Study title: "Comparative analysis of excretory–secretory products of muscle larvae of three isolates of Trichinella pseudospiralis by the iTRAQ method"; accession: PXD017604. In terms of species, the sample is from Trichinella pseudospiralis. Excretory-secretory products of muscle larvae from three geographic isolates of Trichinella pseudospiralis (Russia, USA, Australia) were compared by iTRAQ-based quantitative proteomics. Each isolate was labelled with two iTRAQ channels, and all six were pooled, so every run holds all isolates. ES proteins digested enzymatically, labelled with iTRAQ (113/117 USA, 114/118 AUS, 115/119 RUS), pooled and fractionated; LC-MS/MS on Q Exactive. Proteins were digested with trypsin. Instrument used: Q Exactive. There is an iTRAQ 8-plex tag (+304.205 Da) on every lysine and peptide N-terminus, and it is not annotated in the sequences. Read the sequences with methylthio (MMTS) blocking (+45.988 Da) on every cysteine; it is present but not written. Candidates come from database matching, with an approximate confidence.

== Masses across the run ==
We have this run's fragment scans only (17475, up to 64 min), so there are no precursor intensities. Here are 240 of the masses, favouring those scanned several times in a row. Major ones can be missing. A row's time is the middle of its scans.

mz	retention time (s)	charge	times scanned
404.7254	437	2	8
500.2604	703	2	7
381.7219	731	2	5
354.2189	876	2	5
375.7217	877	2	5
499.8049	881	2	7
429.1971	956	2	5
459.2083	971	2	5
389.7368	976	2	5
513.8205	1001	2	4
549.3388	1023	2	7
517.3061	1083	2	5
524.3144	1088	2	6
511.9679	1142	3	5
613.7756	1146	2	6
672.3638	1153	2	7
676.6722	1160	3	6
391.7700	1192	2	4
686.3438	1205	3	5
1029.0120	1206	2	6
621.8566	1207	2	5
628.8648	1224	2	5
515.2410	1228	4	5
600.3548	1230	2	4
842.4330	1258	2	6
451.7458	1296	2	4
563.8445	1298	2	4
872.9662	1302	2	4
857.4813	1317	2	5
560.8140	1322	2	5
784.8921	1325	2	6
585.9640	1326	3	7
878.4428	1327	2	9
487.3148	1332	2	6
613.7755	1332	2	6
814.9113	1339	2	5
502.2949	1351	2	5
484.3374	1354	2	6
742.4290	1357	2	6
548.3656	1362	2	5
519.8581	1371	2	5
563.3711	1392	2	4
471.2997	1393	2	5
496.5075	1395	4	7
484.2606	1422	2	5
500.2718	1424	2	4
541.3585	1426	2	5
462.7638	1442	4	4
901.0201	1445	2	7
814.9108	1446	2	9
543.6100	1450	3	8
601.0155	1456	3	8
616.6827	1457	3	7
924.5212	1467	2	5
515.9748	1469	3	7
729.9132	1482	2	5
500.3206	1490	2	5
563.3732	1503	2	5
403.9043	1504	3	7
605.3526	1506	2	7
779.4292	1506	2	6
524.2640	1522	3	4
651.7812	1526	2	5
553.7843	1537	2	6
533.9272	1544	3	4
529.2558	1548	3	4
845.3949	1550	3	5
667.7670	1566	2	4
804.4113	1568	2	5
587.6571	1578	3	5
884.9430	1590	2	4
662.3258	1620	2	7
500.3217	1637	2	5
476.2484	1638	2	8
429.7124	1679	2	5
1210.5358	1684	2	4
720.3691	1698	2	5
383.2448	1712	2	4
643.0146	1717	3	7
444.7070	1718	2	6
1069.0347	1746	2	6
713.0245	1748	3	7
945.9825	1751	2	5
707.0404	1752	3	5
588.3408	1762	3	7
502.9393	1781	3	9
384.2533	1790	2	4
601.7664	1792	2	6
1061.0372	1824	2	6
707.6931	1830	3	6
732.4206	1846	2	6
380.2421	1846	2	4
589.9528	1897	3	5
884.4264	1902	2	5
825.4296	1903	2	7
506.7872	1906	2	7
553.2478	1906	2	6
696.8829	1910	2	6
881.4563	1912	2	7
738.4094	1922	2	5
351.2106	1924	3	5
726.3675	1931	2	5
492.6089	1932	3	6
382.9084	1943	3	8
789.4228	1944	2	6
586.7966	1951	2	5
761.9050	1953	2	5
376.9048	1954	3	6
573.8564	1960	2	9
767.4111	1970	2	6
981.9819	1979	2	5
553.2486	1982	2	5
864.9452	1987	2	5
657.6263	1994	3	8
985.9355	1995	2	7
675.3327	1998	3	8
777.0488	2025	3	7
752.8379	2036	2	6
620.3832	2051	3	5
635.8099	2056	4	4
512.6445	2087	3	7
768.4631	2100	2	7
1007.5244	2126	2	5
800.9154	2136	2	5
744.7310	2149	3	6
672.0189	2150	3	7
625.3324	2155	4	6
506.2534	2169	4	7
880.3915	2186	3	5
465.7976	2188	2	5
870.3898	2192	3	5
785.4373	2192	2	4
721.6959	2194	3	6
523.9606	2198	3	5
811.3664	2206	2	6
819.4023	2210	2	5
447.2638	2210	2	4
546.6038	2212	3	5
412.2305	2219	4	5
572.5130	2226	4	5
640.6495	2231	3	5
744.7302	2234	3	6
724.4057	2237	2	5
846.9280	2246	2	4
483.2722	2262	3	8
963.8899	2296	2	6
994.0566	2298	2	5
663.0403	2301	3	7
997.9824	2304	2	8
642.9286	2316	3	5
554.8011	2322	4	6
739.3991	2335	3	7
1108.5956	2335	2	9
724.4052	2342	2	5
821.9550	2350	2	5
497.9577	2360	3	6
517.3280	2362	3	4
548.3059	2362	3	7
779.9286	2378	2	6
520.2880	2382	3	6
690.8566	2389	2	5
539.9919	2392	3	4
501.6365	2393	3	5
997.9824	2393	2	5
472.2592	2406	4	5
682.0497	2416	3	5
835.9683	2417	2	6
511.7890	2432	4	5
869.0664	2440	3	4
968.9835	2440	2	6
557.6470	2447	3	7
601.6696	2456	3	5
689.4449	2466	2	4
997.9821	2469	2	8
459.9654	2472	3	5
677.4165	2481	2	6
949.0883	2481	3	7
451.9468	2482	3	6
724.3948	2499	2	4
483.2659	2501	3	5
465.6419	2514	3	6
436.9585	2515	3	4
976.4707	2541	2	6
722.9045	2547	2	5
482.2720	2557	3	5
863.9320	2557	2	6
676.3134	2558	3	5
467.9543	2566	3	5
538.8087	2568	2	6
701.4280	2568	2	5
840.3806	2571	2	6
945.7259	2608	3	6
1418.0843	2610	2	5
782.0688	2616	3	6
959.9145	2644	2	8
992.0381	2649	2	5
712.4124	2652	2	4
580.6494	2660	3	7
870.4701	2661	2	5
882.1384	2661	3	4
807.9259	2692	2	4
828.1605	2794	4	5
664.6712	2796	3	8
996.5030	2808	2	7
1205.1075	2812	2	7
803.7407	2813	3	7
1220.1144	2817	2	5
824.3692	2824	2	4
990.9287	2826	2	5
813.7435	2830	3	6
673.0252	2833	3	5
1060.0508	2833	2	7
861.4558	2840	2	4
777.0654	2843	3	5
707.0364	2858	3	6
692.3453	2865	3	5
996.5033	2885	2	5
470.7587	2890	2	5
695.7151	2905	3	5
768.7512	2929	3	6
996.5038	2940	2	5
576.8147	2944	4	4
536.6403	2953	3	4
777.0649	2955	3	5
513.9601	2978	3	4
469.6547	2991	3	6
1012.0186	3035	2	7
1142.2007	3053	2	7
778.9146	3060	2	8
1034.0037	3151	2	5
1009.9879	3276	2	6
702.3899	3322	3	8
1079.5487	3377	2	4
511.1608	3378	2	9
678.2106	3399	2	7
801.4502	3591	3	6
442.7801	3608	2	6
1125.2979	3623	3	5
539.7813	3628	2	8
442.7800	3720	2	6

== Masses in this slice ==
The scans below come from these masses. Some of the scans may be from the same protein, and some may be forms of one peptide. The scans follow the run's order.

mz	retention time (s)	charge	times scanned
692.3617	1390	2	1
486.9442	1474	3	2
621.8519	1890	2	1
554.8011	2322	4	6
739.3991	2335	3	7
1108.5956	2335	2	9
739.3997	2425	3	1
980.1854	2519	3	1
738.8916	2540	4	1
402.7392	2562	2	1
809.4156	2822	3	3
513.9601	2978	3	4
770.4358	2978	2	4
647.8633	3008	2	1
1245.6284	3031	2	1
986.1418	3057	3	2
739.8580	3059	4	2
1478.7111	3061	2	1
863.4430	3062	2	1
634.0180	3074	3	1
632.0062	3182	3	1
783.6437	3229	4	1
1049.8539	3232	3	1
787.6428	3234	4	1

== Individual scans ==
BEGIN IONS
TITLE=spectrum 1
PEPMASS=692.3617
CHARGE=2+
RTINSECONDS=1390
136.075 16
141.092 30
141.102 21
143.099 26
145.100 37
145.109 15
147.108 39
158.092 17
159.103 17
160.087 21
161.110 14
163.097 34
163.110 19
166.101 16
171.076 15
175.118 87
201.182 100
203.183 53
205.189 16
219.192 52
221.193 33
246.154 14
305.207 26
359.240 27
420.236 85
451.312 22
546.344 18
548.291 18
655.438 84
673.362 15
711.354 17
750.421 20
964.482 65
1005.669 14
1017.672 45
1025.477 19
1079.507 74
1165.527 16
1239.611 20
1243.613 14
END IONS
Matched peaks:
y1+ +R 175.118
y2+ +A 246.154
y3+ +L 359.240
y6+ +NAE 673.362
y8+ +YQ 964.482
b1+ +D 420.236
b3+ +YQ 711.354
b6+ +NAE 1025.477
y1-NH3+ 158.092
immonium Y 136.075
Potential peptides:
1) DYQNAELAR (0.99)

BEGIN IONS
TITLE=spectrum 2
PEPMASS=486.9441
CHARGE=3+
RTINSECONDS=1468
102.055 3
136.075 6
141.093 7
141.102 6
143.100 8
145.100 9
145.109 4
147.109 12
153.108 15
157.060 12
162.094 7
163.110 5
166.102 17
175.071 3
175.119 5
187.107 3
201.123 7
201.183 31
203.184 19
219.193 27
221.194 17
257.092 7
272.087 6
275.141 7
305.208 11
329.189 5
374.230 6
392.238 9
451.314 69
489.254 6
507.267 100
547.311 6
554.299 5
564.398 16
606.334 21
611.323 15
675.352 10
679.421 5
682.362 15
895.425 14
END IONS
Matched peaks:
y1+ +K 451.314
y2+ +L 564.398
y3+ +D 679.421
b1+ +S 392.238
b2+ +D 507.267
b3+ +V 606.334
b6+ +SSD 895.425
b2-H2O+ 489.254
b4-H2O+ 675.352
SS-H2O internal 157.060
SS internal 175.071
VS internal 187.107
cleaved tag 305.208
Potential peptides:
1) SDVSSDLK (0.99)

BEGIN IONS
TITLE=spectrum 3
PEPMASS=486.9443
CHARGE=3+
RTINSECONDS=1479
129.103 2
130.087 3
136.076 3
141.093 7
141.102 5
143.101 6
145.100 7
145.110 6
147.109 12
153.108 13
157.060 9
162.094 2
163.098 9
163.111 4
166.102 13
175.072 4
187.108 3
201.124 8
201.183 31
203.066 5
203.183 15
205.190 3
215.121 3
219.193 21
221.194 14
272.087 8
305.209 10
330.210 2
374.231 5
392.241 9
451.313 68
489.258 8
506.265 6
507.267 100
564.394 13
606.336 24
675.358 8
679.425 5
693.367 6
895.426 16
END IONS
The same precursor as scan 2 and at about the same time. Recurring here: that scan's b1+, b2+, b3+, b6+, y1+, y2+ and y3+.
Matched peaks:
y1+ +K 451.313
y2+ +L 564.394
y3+ +D 679.425
b1+ +S 392.241
b2+ +D 507.267
b3+ +V 606.336
b4+ +S 693.367
b6+ +SD 895.426
b2-H2O+ 489.258
b4-H2O+ 675.358
SS-H2O internal 157.060
SS internal 175.072
VS internal 187.108
SD internal 203.066
cleaved tag 305.209
Potential peptides:
1) SDVSSDLK (0.99)

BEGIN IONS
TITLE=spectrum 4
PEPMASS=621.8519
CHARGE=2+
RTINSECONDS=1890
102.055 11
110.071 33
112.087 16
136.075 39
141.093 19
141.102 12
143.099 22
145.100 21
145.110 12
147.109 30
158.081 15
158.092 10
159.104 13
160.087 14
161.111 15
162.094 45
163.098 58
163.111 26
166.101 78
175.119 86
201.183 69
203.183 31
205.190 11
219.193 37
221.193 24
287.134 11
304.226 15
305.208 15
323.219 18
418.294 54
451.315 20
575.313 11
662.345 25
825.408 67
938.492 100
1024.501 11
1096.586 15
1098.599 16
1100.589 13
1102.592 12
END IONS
Matched peaks:
y1+ +R 175.119
y5+ 575.313
y6+ +S 662.345
y7+ +Y 825.408
b1+ +L 418.294
y1-NH3+ 158.092
y2-NH3+ 287.134
immonium E 102.055
immonium R-NH3 112.087
immonium Y 136.075
Potential peptides:
1) LYSASLER (0.98)

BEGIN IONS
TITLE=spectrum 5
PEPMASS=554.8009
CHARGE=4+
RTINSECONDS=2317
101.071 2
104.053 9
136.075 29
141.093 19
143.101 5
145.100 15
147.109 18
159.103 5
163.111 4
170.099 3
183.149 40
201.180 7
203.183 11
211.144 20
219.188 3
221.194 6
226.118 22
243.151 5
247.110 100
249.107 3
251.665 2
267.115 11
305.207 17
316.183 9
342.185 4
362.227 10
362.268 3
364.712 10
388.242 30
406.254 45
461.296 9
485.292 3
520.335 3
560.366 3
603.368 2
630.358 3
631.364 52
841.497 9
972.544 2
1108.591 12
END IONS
Matched peaks:
y2+ +PM 247.110
b1+ +T 406.254
b3+ +PQ 631.364
b5+ +PI 841.497
b6+ +M 972.544
b2-H2O+ 485.292
a3+ 603.368
p++ 1108.591
PI-CO internal 183.149
PI internal 211.144
PQ internal 226.118
immonium Q 101.071
immonium M 104.053
immonium Y 136.075
cleaved tag 305.207
Potential peptides:
1) TPQPIMYSDTVKPM (0.85)

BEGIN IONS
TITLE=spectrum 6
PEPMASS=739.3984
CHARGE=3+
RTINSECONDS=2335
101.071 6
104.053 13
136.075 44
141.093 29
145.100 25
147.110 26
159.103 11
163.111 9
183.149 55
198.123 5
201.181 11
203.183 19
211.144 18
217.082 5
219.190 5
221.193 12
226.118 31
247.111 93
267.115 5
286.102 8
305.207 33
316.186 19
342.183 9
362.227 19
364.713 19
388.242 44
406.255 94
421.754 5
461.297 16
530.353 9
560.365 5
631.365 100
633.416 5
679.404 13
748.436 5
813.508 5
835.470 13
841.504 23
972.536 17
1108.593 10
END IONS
Same neutral mass as scan 5, in a different charge state and at about the same time. Shared peaks include scan 5's b1+, b3+, b5+, b6+ and y2+.
Matched peaks:
y2+ +PM 247.111
y3+ +K 679.404
b1+ +T 406.255
b3+ +PQ 631.365
b5+ +PI 841.504
b6+ +M 972.536
a5+ 813.508
p++ 1108.593
PQ-CO internal 198.123
PQ internal 226.118
PIM internal 342.183
KP internal 530.353
TVK internal 633.416
immonium Q 101.071
immonium M 104.053
immonium Y 136.075
cleaved tag 305.207
Potential peptides:
1) TPQPIMYSDTVKPM (0.90)

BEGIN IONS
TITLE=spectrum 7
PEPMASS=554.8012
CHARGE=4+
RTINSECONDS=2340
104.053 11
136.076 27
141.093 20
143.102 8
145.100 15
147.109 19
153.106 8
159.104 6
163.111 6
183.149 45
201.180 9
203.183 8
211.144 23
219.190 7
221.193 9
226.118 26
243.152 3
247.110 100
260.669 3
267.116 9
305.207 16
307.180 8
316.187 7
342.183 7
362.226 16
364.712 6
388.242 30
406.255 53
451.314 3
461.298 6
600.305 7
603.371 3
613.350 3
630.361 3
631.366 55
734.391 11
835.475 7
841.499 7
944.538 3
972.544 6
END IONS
Same precursor as scan 5 and at about the same time. Shared peaks include that scan's b1+, b3+, b5+, b6+ and y2+.
Matched peaks:
y2+ +PM 247.110
b1+ +T 406.255
b3+ +PQ 631.366
b5+ +PI 841.499
b6+ +M 972.544
b3-H2O+ 613.350
a3+ 603.371
PI-CO internal 183.149
PI internal 211.144
PQ internal 226.118
PIM internal 342.183
immonium M 104.053
immonium Y 136.076
cleaved tag 305.207
Potential peptides:
1) TPQPIMYSDTVKPM (0.90)

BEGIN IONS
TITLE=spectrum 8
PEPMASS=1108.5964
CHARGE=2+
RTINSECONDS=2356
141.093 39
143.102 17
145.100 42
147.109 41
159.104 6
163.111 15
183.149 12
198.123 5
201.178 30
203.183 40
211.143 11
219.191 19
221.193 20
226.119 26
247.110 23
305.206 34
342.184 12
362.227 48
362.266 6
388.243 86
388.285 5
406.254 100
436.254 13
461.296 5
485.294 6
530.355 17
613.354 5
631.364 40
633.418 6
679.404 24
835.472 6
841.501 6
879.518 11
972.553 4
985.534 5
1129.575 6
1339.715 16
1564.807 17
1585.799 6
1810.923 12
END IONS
The same neutral mass as scan 7, in a different charge state and at about the same time. Shared peaks include that scan's b1+, b3+, b5+, b6+ and y2+.
Matched peaks:
y2+ +PM 247.110
y3+ +K 679.404
y5+ +TV 879.518
y11+ 1585.799
y13+ +PQ 1810.923
b1+ +T 406.254
b3+ +PQ 631.364
b5+ +PI 841.501
b6+ +M 972.553
b12++ 985.534
b2-H2O+ 485.294
b3-H2O+ 613.354
PIM internal 342.184
PQPI internal 436.254
TVK internal 633.418
Potential peptides:
1) TPQPIMYSDTVKPM (0.99)

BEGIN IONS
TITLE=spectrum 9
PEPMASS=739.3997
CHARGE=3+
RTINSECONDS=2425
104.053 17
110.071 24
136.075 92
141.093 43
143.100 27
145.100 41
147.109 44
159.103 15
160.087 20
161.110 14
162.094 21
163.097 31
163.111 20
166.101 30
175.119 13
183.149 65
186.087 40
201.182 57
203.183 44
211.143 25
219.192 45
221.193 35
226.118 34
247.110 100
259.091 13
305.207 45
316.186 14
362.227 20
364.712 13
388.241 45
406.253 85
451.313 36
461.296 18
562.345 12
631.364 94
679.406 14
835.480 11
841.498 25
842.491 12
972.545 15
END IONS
The same neutral mass as scan 8, at another charge. Recurring here: scan 8's b1+, b3+, b5+, b6+, y2+ and y3+.
Matched peaks:
y2+ +PM 247.110
y3+ +K 679.406
b1+ +T 406.253
b3+ +PQ 631.364
b5+ +PI 841.498
b6+ +M 972.545
immonium M 104.053
immonium Y 136.075
cleaved tag 305.207
Potential peptides:
1) TPQPIMYSDTVKPM (0.90)

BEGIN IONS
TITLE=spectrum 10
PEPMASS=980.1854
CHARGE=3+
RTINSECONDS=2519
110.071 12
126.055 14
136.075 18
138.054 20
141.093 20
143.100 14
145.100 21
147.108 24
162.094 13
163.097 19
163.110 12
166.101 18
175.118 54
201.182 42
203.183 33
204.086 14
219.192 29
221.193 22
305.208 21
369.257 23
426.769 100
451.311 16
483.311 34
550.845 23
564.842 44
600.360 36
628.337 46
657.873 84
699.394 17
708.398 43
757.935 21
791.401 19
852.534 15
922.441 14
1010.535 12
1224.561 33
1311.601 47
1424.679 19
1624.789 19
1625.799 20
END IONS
Matched peaks:
y1+ +R 175.118
y6+ 628.337
y7+ +Y 791.401
y8+ +M 922.441
y12+ 1224.561
y13+ +S 1311.601
y14+ +L 1424.679
y16+ +TV 1624.789
b1++ +K 369.257
b2+ +D 852.534
b2++ 426.769
b3++ +L 483.311
b4++ +Y 564.842
b5++ +A 600.360
b6++ +N(deam) 657.873
b7++ +T 708.398
b8++ +V 757.935
b7-H2O++ 699.394
immonium Y 136.075
cleaved tag 305.208
y16+ isotope 1625.799
Potential peptides:
1) KDLYAN(deam)TVLSGGSTMYPGIADR (0.99)

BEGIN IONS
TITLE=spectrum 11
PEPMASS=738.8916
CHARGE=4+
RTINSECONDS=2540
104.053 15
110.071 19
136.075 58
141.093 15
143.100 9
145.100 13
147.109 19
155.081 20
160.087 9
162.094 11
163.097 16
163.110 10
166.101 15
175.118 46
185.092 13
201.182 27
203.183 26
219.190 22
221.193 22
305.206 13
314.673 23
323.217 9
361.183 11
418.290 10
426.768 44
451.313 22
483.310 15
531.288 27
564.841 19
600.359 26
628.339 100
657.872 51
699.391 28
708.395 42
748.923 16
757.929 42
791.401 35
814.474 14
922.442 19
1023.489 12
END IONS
Matched peaks:
y1+ +R 175.118
y3+ +AD 361.183
y5+ +GI 531.288
y6+ +P 628.339
y6++ 314.673
y8+ +M(ox)F 922.442
y9+ +T 1023.489
b2++ +KD 426.768
b3++ +L 483.310
b4++ +Y 564.841
b5++ +A 600.359
b6++ +N(deam) 657.872
b7++ +T 708.395
b8++ +V 757.929
b9++ +L 814.474
b7-H2O++ 699.391
b8-H2O++ 748.923
PG internal 155.081
immonium M 104.053
immonium Y 136.075
Potential peptides:
1) KDLYAN(deam)TVLSGGTTM(ox)FPGIADR (0.98)

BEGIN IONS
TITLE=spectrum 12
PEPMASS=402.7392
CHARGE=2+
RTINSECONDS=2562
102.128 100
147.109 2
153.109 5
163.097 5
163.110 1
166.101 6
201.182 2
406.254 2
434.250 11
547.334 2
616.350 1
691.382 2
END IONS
Matched peaks: none
Potential peptides: unknown

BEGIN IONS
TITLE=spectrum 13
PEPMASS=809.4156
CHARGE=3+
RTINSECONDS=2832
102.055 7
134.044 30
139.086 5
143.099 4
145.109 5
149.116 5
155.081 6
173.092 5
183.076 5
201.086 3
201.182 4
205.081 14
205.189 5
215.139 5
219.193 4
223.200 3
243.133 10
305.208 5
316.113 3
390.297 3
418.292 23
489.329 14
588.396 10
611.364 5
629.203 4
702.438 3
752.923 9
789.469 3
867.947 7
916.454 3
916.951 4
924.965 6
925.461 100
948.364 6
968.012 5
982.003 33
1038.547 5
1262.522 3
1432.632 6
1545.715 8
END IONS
Matched peaks: none
Potential peptides: no confident match

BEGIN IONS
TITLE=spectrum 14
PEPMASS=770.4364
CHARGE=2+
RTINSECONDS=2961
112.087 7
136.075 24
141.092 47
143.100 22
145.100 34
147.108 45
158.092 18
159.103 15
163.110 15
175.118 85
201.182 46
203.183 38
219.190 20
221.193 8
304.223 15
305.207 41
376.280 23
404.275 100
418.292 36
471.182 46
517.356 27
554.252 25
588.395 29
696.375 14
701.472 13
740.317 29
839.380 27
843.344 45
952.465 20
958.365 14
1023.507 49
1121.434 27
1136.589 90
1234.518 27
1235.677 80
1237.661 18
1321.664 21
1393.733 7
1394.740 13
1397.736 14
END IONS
Matched peaks:
y1+ +R 175.118
y4+ +SYE 554.252
y6+ +GE 740.317
y7+ +V 839.380
y8+ +I 952.465
y9+ +A 1023.507
y10+ +L 1136.589
b1+ +V 404.275
b2+ +L 517.356
b3+ +A 588.395
b4+ +I 701.472
y1-NH3+ 158.092
a1+ 376.280
immonium R-NH3 112.087
immonium Y 136.075
cleaved tag 305.207
Potential peptides:
1) VLAIVGESYER (0.99)

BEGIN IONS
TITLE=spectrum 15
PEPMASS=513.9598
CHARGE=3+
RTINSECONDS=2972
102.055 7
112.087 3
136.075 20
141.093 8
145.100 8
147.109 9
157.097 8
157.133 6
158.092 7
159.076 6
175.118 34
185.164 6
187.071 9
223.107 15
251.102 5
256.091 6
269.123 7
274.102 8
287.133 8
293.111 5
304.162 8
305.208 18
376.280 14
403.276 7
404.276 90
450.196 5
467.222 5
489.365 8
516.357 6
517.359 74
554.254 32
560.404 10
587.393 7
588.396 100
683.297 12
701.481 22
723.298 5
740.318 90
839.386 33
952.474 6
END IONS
Same neutral mass as scan 14, in a different charge state and at about the same time. Shared peaks include scan 14's b2+, b3+, b4+, y1+, y4+, y6+, y7+ and y8+.
Matched peaks:
y1+ +R 175.118
y2+ +E 304.162
y3+ +Y 467.222
y4+ +S 554.254
y5+ +E 683.297
y6+ +G 740.318
y7+ +V 839.386
y8+ +I 952.474
b1+ +V 404.276
b2+ +L 517.359
b3+ +A 588.396
b4+ +I 701.481
y1-NH3+ 158.092
y2-NH3+ 287.133
y3-NH3+ 450.196
y6-NH3+ 723.298
a1+ 376.280
a2+ 489.365
a3+ 560.404
VG internal 157.097
GE-CO internal 159.076
GE internal 187.071
SY-CO internal 223.107
SY internal 251.102
GES-H2O internal 256.091
GES internal 274.102
YE internal 293.111
immonium E 102.055
immonium R-NH3 112.087
immonium Y 136.075
Potential peptides:
1) VLAIVGESYER (0.99)

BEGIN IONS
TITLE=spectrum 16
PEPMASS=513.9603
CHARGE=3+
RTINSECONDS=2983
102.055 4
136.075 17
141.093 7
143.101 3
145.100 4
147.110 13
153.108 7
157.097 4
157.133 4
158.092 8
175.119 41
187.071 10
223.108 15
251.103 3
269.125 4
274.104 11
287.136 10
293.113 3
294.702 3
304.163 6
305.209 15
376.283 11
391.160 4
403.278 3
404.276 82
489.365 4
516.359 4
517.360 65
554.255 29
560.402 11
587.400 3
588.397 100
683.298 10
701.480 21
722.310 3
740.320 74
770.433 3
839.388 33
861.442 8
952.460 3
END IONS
Same neutral mass as scan 14, at another charge and at about the same time. The peaks in common include scan 14's b2+, b3+, b4+, y1+, y4+, y6+, y7+ and y8+.
Matched peaks:
y1+ +R 175.119
y2+ +E 304.163
y4+ +SY 554.255
y5+ +E 683.298
y6+ +G 740.320
y7+ +V 839.388
y8+ +I 952.460
b1+ +V 404.276
b2+ +L 517.360
b3+ +A 588.397
b4+ +I 701.480
y1-NH3+ 158.092
y2-NH3+ 287.136
y6-H2O+ 722.310
a1+ 376.283
a2+ 489.365
a3+ 560.402
p++ 770.433
VG internal 157.097
GE internal 187.071
SY-CO internal 223.108
SY internal 251.103
GES internal 274.104
YE internal 293.113
immonium E 102.055
immonium Y 136.075
cleaved tag 305.209
Potential peptides:
1) VLAIVGESYER (0.99)

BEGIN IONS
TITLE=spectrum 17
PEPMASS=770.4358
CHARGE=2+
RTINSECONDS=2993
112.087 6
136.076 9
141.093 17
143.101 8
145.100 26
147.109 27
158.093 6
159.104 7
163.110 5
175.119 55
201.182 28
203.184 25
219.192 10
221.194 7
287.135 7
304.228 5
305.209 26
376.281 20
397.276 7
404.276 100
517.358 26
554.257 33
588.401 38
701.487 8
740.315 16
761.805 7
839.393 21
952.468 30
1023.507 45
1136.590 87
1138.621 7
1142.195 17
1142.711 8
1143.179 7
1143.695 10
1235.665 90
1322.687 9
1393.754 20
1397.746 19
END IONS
Same neutral mass as scan 15, in a different charge state and at about the same time. Shared peaks include that scan's b2+, b3+, b4+, y1+, y4+, y6+, y7+ and y8+.
Matched peaks:
y1+ +R 175.119
y4+ +SYE 554.257
y6+ +GE 740.315
y7+ +V 839.393
y8+ +I 952.468
y9+ +A 1023.507
y10+ +L 1136.590
b1+ +V 404.276
b2+ +L 517.358
b3+ +A 588.401
b4+ +I 701.487
y1-NH3+ 158.093
y2-NH3+ 287.135
a1+ 376.281
LAIV internal 397.276
immonium R-NH3 112.087
immonium Y 136.076
Potential peptides:
1) VLAIVGESYER (0.99)

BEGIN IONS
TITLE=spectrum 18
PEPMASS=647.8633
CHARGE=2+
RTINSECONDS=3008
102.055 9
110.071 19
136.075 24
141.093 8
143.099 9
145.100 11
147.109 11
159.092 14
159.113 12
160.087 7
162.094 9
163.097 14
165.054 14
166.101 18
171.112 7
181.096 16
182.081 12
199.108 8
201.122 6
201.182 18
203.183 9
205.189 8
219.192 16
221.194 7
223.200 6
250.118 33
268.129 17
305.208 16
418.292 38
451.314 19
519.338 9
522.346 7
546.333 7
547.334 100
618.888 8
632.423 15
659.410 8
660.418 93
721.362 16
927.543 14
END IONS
Matched peaks: none
Potential peptides: unassigned

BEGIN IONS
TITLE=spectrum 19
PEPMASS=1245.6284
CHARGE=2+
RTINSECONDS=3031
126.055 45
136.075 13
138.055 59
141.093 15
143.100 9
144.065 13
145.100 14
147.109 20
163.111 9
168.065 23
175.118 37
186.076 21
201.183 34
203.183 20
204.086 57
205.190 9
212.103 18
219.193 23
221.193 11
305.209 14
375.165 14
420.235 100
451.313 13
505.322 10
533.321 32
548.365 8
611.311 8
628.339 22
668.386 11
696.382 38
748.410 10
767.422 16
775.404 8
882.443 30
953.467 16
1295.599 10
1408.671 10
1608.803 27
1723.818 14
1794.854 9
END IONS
Matched peaks:
y1+ +R 175.118
y6+ 628.339
y7+ +F 775.404
y13+ 1295.599
y14+ +L 1408.671
y16+ +TV 1608.803
y17+ +N(deam) 1723.818
y18+ +A 1794.854
b1+ +D 420.235
b2+ +L 533.321
b3+ +Y 696.382
b4+ +A 767.422
b5+ +N(deam) 882.443
y6-NH3+ 611.311
a2+ 505.322
a3+ 668.386
immonium Y 136.075
cleaved tag 305.209
Potential peptides:
1) DLYAN(deam)TVLSGGSTMFPGIADR (0.99)

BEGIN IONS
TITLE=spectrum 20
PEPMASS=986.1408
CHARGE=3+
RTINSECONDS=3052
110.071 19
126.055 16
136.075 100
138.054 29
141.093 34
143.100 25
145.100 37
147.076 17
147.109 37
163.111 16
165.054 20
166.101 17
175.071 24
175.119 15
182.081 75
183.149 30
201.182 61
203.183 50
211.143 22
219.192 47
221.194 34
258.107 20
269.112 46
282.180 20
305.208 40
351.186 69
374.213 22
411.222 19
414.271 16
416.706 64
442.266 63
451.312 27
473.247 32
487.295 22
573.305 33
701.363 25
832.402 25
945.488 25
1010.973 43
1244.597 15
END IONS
Matched peaks:
y1+ +Y 182.081
y2+ +S 269.112
b1+ +H 442.266
b2+ +M 573.305
b3+ +Q 701.363
b3++ 351.186
b4+ +M 832.402
b4++ 416.706
b5+ +L 945.488
b5++ 473.247
b11++ 1010.973
b16++ 1244.597
a1+ 414.271
SS-CO internal 147.076
SS internal 175.071
PL-CO internal 183.149
PL internal 211.143
AEG internal 258.107
PLA internal 282.180
PLAE internal 411.222
immonium H 110.071
immonium Y 136.075
cleaved tag 305.208
Potential peptides:
1) HMQMLYESDCKPLAEGLSSY (0.90)

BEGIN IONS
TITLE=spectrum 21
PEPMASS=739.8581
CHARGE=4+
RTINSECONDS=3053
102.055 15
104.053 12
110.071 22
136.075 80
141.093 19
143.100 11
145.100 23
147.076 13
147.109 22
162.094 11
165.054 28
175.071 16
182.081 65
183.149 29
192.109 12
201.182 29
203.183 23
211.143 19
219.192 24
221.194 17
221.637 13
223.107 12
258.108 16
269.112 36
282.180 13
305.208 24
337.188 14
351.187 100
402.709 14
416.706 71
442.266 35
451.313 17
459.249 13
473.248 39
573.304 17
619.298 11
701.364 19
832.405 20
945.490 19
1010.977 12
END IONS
Same neutral mass as scan 20, at another charge and at about the same time. Recurring here: that scan's b3++, b4+, b4++, b5+, b5++, b11++, y1+ and y2+.
Matched peaks:
y1+ +Y 182.081
y2+ +S 269.112
b1+ +H 442.266
b1++ 221.637
b2+ +M 573.304
b3+ +Q 701.364
b3++ 351.187
b4+ +M 832.405
b4++ 416.706
b5+ +L 945.490
b5++ 473.248
b7++ +YE 619.298
b11++ 1010.977
SS-CO internal 147.076
SS internal 175.071
PL-CO internal 183.149
PL internal 211.143
AEG internal 258.108
PLA internal 282.180
immonium E 102.055
immonium M 104.053
immonium H 110.071
immonium Y 136.075
cleaved tag 305.208
Potential peptides:
1) HMQMLYESDCKPLAEGLSSY (0.90)

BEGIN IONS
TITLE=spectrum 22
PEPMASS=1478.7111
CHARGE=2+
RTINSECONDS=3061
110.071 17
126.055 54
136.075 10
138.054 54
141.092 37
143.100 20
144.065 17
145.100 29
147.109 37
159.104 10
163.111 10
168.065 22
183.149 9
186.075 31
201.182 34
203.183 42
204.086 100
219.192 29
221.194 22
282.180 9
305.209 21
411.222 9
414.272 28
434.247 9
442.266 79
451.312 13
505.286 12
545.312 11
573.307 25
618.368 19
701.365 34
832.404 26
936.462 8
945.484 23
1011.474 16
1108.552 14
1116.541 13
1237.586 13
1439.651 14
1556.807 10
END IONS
The same neutral mass as scan 21, at another charge and at about the same time. Shared peaks include scan 21's b1+, b2+, b3+, b4+ and b5+.
Matched peaks:
y9+ 936.462
b1+ +H 442.266
b2+ +M 573.307
b3+ +Q 701.365
b4+ +M 832.404
b5+ +L 945.484
b6+ +Y 1108.552
b7+ +E 1237.586
b9+ +SD 1439.651
a1+ 414.272
a2+ 545.312
PLA internal 282.180
PLAE internal 411.222
immonium H 110.071
immonium Y 136.075
cleaved tag 305.209
Potential peptides:
1) HMQMLYESDCKPLAEGLSSY (0.90)

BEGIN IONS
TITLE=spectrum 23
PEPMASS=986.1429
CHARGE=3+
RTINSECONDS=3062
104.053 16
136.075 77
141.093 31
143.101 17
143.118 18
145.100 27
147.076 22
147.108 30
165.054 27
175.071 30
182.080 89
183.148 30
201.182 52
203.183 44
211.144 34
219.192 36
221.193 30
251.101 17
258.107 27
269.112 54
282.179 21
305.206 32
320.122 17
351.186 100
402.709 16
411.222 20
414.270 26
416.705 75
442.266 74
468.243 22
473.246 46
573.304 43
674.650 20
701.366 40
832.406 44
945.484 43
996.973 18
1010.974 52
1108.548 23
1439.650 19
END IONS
Same neutral mass as scan 22, at another charge and at about the same time. The peaks in common include that scan's b1+, b2+, b3+, b4+, b5+, b6+ and b9+.
Matched peaks:
y1+ +Y 182.080
y2+ +S 269.112
b1+ +H 442.266
b2+ +M 573.304
b3+ +Q 701.366
b3++ 351.186
b4+ +M 832.406
b4++ 416.705
b5+ +L 945.484
b5++ 473.246
b6+ +Y 1108.548
b9+ +ESD 1439.650
b11++ +CK 1010.974
y2-H2O+ 251.101
a1+ 414.270
SS-CO internal 147.076
SS internal 175.071
PL-CO internal 183.148
PL internal 211.144
AEG internal 258.107
PLA internal 282.179
PLAE internal 411.222
PLAEG internal 468.243
immonium M 104.053
immonium Y 136.075
Potential peptides:
1) HMQMLYESDCKPLAEGLSSY (0.99)

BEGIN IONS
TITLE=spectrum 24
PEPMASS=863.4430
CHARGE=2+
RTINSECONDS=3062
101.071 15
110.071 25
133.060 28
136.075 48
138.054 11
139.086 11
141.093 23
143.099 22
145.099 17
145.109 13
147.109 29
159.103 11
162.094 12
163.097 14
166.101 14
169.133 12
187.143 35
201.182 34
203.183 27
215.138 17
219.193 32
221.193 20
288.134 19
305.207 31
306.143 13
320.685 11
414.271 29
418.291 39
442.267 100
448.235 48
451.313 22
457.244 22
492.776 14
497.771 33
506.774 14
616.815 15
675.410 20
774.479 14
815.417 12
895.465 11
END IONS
Matched peaks:
y1+ +N 133.060
b1+ +H 442.267
b6++ 506.774
b8++ +YG 616.815
b5-H2O+ 895.465
b6-H2O++ 497.771
a1+ 414.271
GFT-H2O internal 288.134
GFT internal 306.143
immonium H 110.071
immonium Y 136.075
Potential peptides:
1) HPTWSVYGFTLN (0.55)

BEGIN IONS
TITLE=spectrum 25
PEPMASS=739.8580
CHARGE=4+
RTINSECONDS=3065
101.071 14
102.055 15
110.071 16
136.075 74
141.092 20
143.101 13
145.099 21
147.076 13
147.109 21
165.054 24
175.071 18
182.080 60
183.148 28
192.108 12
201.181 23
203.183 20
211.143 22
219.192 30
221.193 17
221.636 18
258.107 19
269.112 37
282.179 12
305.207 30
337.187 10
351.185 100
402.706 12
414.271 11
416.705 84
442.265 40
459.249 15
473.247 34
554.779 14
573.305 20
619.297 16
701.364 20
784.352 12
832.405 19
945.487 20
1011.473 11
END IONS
Same precursor as scan 21 and at about the same time. Shared peaks include scan 21's b3++, b4+, b4++, b5+, b5++, b7++, y1+ and y2+.
Matched peaks:
y1+ +Y 182.080
y2+ +S 269.112
b1+ +H 442.265
b1++ 221.636
b2+ +M 573.305
b3+ +Q 701.364
b3++ 351.185
b4+ +M 832.405
b4++ 416.705
b5+ +L 945.487
b5++ 473.247
b6++ +Y 554.779
b7++ +E 619.297
a1+ 414.271
SS-CO internal 147.076
SS internal 175.071
PL-CO internal 183.148
PL internal 211.143
AEG internal 258.107
PLA internal 282.179
SDCK internal 784.352
immonium Q 101.071
immonium E 102.055
immonium H 110.071
immonium Y 136.075
cleaved tag 305.207
Potential peptides:
1) HMQMLYESDCKPLAEGLSSY (0.90)

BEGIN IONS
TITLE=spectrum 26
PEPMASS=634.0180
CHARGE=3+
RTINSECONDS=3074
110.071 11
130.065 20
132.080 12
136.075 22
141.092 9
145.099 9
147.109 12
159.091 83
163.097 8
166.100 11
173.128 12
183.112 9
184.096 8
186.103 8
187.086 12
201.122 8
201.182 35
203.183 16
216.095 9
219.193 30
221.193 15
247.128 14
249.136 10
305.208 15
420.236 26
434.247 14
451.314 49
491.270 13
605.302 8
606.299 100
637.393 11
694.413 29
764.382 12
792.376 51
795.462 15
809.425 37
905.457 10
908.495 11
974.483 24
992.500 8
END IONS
Matched peaks:
y1+ +K 451.314
y2+ +W 637.393
y3+ +G 694.413
y4+ +T 795.462
b1+ +D 420.236
b2+ +A 491.270
b3+ +D 606.299
b4+ +W 792.376
b5+ +I 905.457
b6+ +S 992.500
b6-H2O+ 974.483
a4+ 764.382
IS-CO internal 173.128
IS-H2O internal 183.112
IS internal 201.122
immonium W 159.091
cleaved tag 305.208
Potential peptides:
1) DADWISLTGWK (0.99)

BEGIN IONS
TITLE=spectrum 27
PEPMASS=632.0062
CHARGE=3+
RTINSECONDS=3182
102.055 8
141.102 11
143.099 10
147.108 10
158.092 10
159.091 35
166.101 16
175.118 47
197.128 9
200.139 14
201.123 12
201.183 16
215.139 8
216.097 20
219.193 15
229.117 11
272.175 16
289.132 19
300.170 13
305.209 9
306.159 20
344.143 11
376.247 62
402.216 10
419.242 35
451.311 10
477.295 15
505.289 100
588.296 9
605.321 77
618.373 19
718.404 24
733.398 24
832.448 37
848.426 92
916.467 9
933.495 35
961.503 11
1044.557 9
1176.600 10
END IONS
Matched peaks:
y1+ +R 175.118
y2+ +M 306.159
y3+ +L 419.242
y4+ +W 605.321
y5+ +I 718.404
y6+ +N 832.448
y7+ +T 933.495
b1+ +A 376.247
b2+ +E 505.289
b3+ +I 618.373
b4+ +D 733.398
b5+ +D 848.426
b6+ +L 961.503
b8+ +TN 1176.600
y1-NH3+ 158.092
y2-NH3+ 289.132
y3-NH3+ 402.216
y4-NH3+ 588.296
y7-NH3+ 916.467
b7-H2O+ 1044.557
a2+ 477.295
LT-H2O internal 197.128
ID-CO internal 201.123
LT internal 215.139
TN internal 216.097
ID internal 229.117
IW-CO internal 272.175
IW internal 300.170
IDD internal 344.143
immonium E 102.055
immonium W 159.091
cleaved tag 305.209
Potential peptides:
1) AEIDDLTNIWLMR (0.99)

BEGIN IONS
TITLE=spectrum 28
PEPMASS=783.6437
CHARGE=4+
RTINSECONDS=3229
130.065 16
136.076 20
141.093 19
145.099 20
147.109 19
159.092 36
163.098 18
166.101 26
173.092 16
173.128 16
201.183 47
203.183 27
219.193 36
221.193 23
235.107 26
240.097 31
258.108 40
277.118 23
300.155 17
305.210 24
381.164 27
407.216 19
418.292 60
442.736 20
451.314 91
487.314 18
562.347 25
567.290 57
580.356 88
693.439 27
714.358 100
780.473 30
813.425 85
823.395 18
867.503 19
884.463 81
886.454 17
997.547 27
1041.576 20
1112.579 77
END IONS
Matched peaks:
y1+ +K 451.314
y2+ +E 580.356
y3+ +L 693.439
y4+ +S 780.473
y5+ +S 867.503
y7+ +SS 1041.576
b1+ +L 418.292
b2+ +C 567.290
b3+ +F 714.358
b4+ +V 813.425
b5+ +A 884.463
b6+ +L 997.547
b7+ +D 1112.579
y2-H2O+ 562.347
AT internal 173.092
EQ-H2O internal 240.097
EQ internal 258.108
FE internal 277.118
ALD internal 300.155
cleaved tag 305.210
Potential peptides:
1) LCFVALDFEQEMATAASSSSLEK (0.99)

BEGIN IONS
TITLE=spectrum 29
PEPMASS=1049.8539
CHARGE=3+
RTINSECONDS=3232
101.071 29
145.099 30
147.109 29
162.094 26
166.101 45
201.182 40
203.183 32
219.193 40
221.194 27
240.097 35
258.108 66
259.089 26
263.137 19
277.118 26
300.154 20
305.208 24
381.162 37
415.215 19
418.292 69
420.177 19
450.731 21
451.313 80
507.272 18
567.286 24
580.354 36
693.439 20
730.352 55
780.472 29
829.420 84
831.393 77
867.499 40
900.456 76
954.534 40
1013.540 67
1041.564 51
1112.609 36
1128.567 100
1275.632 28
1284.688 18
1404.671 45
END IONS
Matched peaks:
y1+ +K 451.313
y2+ +E 580.354
y3+ +L 693.439
y4+ +S 780.472
y5+ +S 867.499
y6+ +S 954.534
y7+ +S 1041.564
y8+ +A 1112.609
y10+ +TA 1284.688
b1+ +L 418.292
b2+ +C 567.286
b3+ +Y 730.352
b4+ +V 829.420
b5+ +A 900.456
b6+ +L 1013.540
b7+ +D 1128.567
b8+ +F 1275.632
b9+ +E 1404.671
EQ-H2O internal 240.097
EQ internal 258.108
YV internal 263.137
FE internal 277.118
ALD internal 300.154
immonium Q 101.071
cleaved tag 305.208
Potential peptides:
1) LCYVALDFEQEMATAASSSSLEK (0.99)

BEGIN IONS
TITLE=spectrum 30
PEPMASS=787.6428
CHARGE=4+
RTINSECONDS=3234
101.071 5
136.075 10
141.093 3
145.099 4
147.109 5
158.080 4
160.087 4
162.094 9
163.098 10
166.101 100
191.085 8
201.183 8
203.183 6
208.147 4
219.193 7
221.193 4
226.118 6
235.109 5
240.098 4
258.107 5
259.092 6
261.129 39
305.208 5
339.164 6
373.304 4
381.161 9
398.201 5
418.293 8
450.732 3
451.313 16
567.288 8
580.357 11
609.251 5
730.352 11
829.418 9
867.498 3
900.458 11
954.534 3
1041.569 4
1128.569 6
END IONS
Same neutral mass as scan 29, at another charge and at about the same time. The peaks in common include that scan's b4+, b5+, b7+, y1+, y2+, y5+, y6+ and y7+.
Matched peaks:
y1+ +K 451.313
y2+ +E 580.357
y5+ +SSL 867.498
y6+ +S 954.534
y7+ +S 1041.569
b1+ +L 418.293
b2+ +C 567.288
b3+ +Y 730.352
b4+ +V 829.418
b5+ +A 900.458
b7+ +LD 1128.569
immonium Q 101.071
immonium Y 136.075
cleaved tag 305.208
Potential peptides:
1) LCYVALDFEQEMATAASSSSLEK (0.99)

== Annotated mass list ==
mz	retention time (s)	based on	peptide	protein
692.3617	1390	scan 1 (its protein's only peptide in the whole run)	DYQNAELAR	Peptidase S1 domain-containing protein (A0A0V1K441) (rests on one peptide)
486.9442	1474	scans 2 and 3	SDVSSDLK	Peptidase S1 domain-containing protein (A0A0V0YLJ7)
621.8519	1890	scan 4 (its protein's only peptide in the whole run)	LYSASLER	Gdi1 (rests on one peptide)
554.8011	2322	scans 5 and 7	TPQPIMYSDTVKPM	Peptidase S1 domain-containing protein (A0A0V0YLJ7)
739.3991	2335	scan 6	TPQPIMYSDTVKPM	Peptidase S1 domain-containing protein (A0A0V0YLJ7)
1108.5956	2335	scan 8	TPQPIMYSDTVKPM	Peptidase S1 domain-containing protein (A0A0V0YLJ7)
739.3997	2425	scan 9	TPQPIMYSDTVKPM	Peptidase S1 domain-containing protein (A0A0V0YLJ7)
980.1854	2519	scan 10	KDLYAN(deam)TVLSGGSTMYPGIADR	a variant or close relative of Act5C
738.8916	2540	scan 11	KDLYAN(deam)TVLSGGTTM(ox)FPGIADR	a variant or close relative of Act5C
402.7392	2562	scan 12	no label	-
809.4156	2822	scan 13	no label	-
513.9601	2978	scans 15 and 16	VLAIVGESYER	Peptidase S1 domain-containing protein (A0A0V0YLJ7)
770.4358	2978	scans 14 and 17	VLAIVGESYER	Peptidase S1 domain-containing protein (A0A0V0YLJ7)
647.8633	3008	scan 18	no label	-
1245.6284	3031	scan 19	DLYAN(deam)TVLSGGSTMFPGIADR	Act5C
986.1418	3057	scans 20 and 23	HMQMLYESDCKPLAEGLSSY	Peptidase S1 domain-containing protein (A0A0V0YLJ7)
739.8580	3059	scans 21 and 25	HMQMLYESDCKPLAEGLSSY	Peptidase S1 domain-containing protein (A0A0V0YLJ7)
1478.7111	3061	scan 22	HMQMLYESDCKPLAEGLSSY	Peptidase S1 domain-containing protein (A0A0V0YLJ7)
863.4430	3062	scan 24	HPTWSVYGFTLN (uncertain)	Peptidase S1 domain-containing protein (A0A0V0YLJ7), if the peptide is right
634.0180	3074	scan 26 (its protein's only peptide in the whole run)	DADWISLTGWK	PRSS53 (rests on one peptide)
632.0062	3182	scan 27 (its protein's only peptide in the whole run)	AEIDDLTNIWLMR	Mesdc2 (rests on one peptide)
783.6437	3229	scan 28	LCFVALDFEQEMATAASSSSLEK	Act5C
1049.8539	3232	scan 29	LCYVALDFEQEMATAASSSSLEK	a variant or close relative of Act5C
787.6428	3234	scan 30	LCYVALDFEQEMATAASSSSLEK	a variant or close relative of Act5C

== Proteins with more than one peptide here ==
- Scans 2, 3, 5, 6, 7, 8, 9, 14, 15, 16, 17, 20, 21, 22, 23 and 25: 4 peptides of Peptidase S1 domain-containing protein (T4E_3930, A0A0V0YLJ7). These scans cover residues 155-168, 196-215, 294-301 and 443-453 of its 976 residues. Scan 24 may belong here too.
- Scans 10, 11, 19, 28, 29 and 30: 5 peptides of Actin-5C (Act5C, A0A0V0XJI8) or of its close relatives.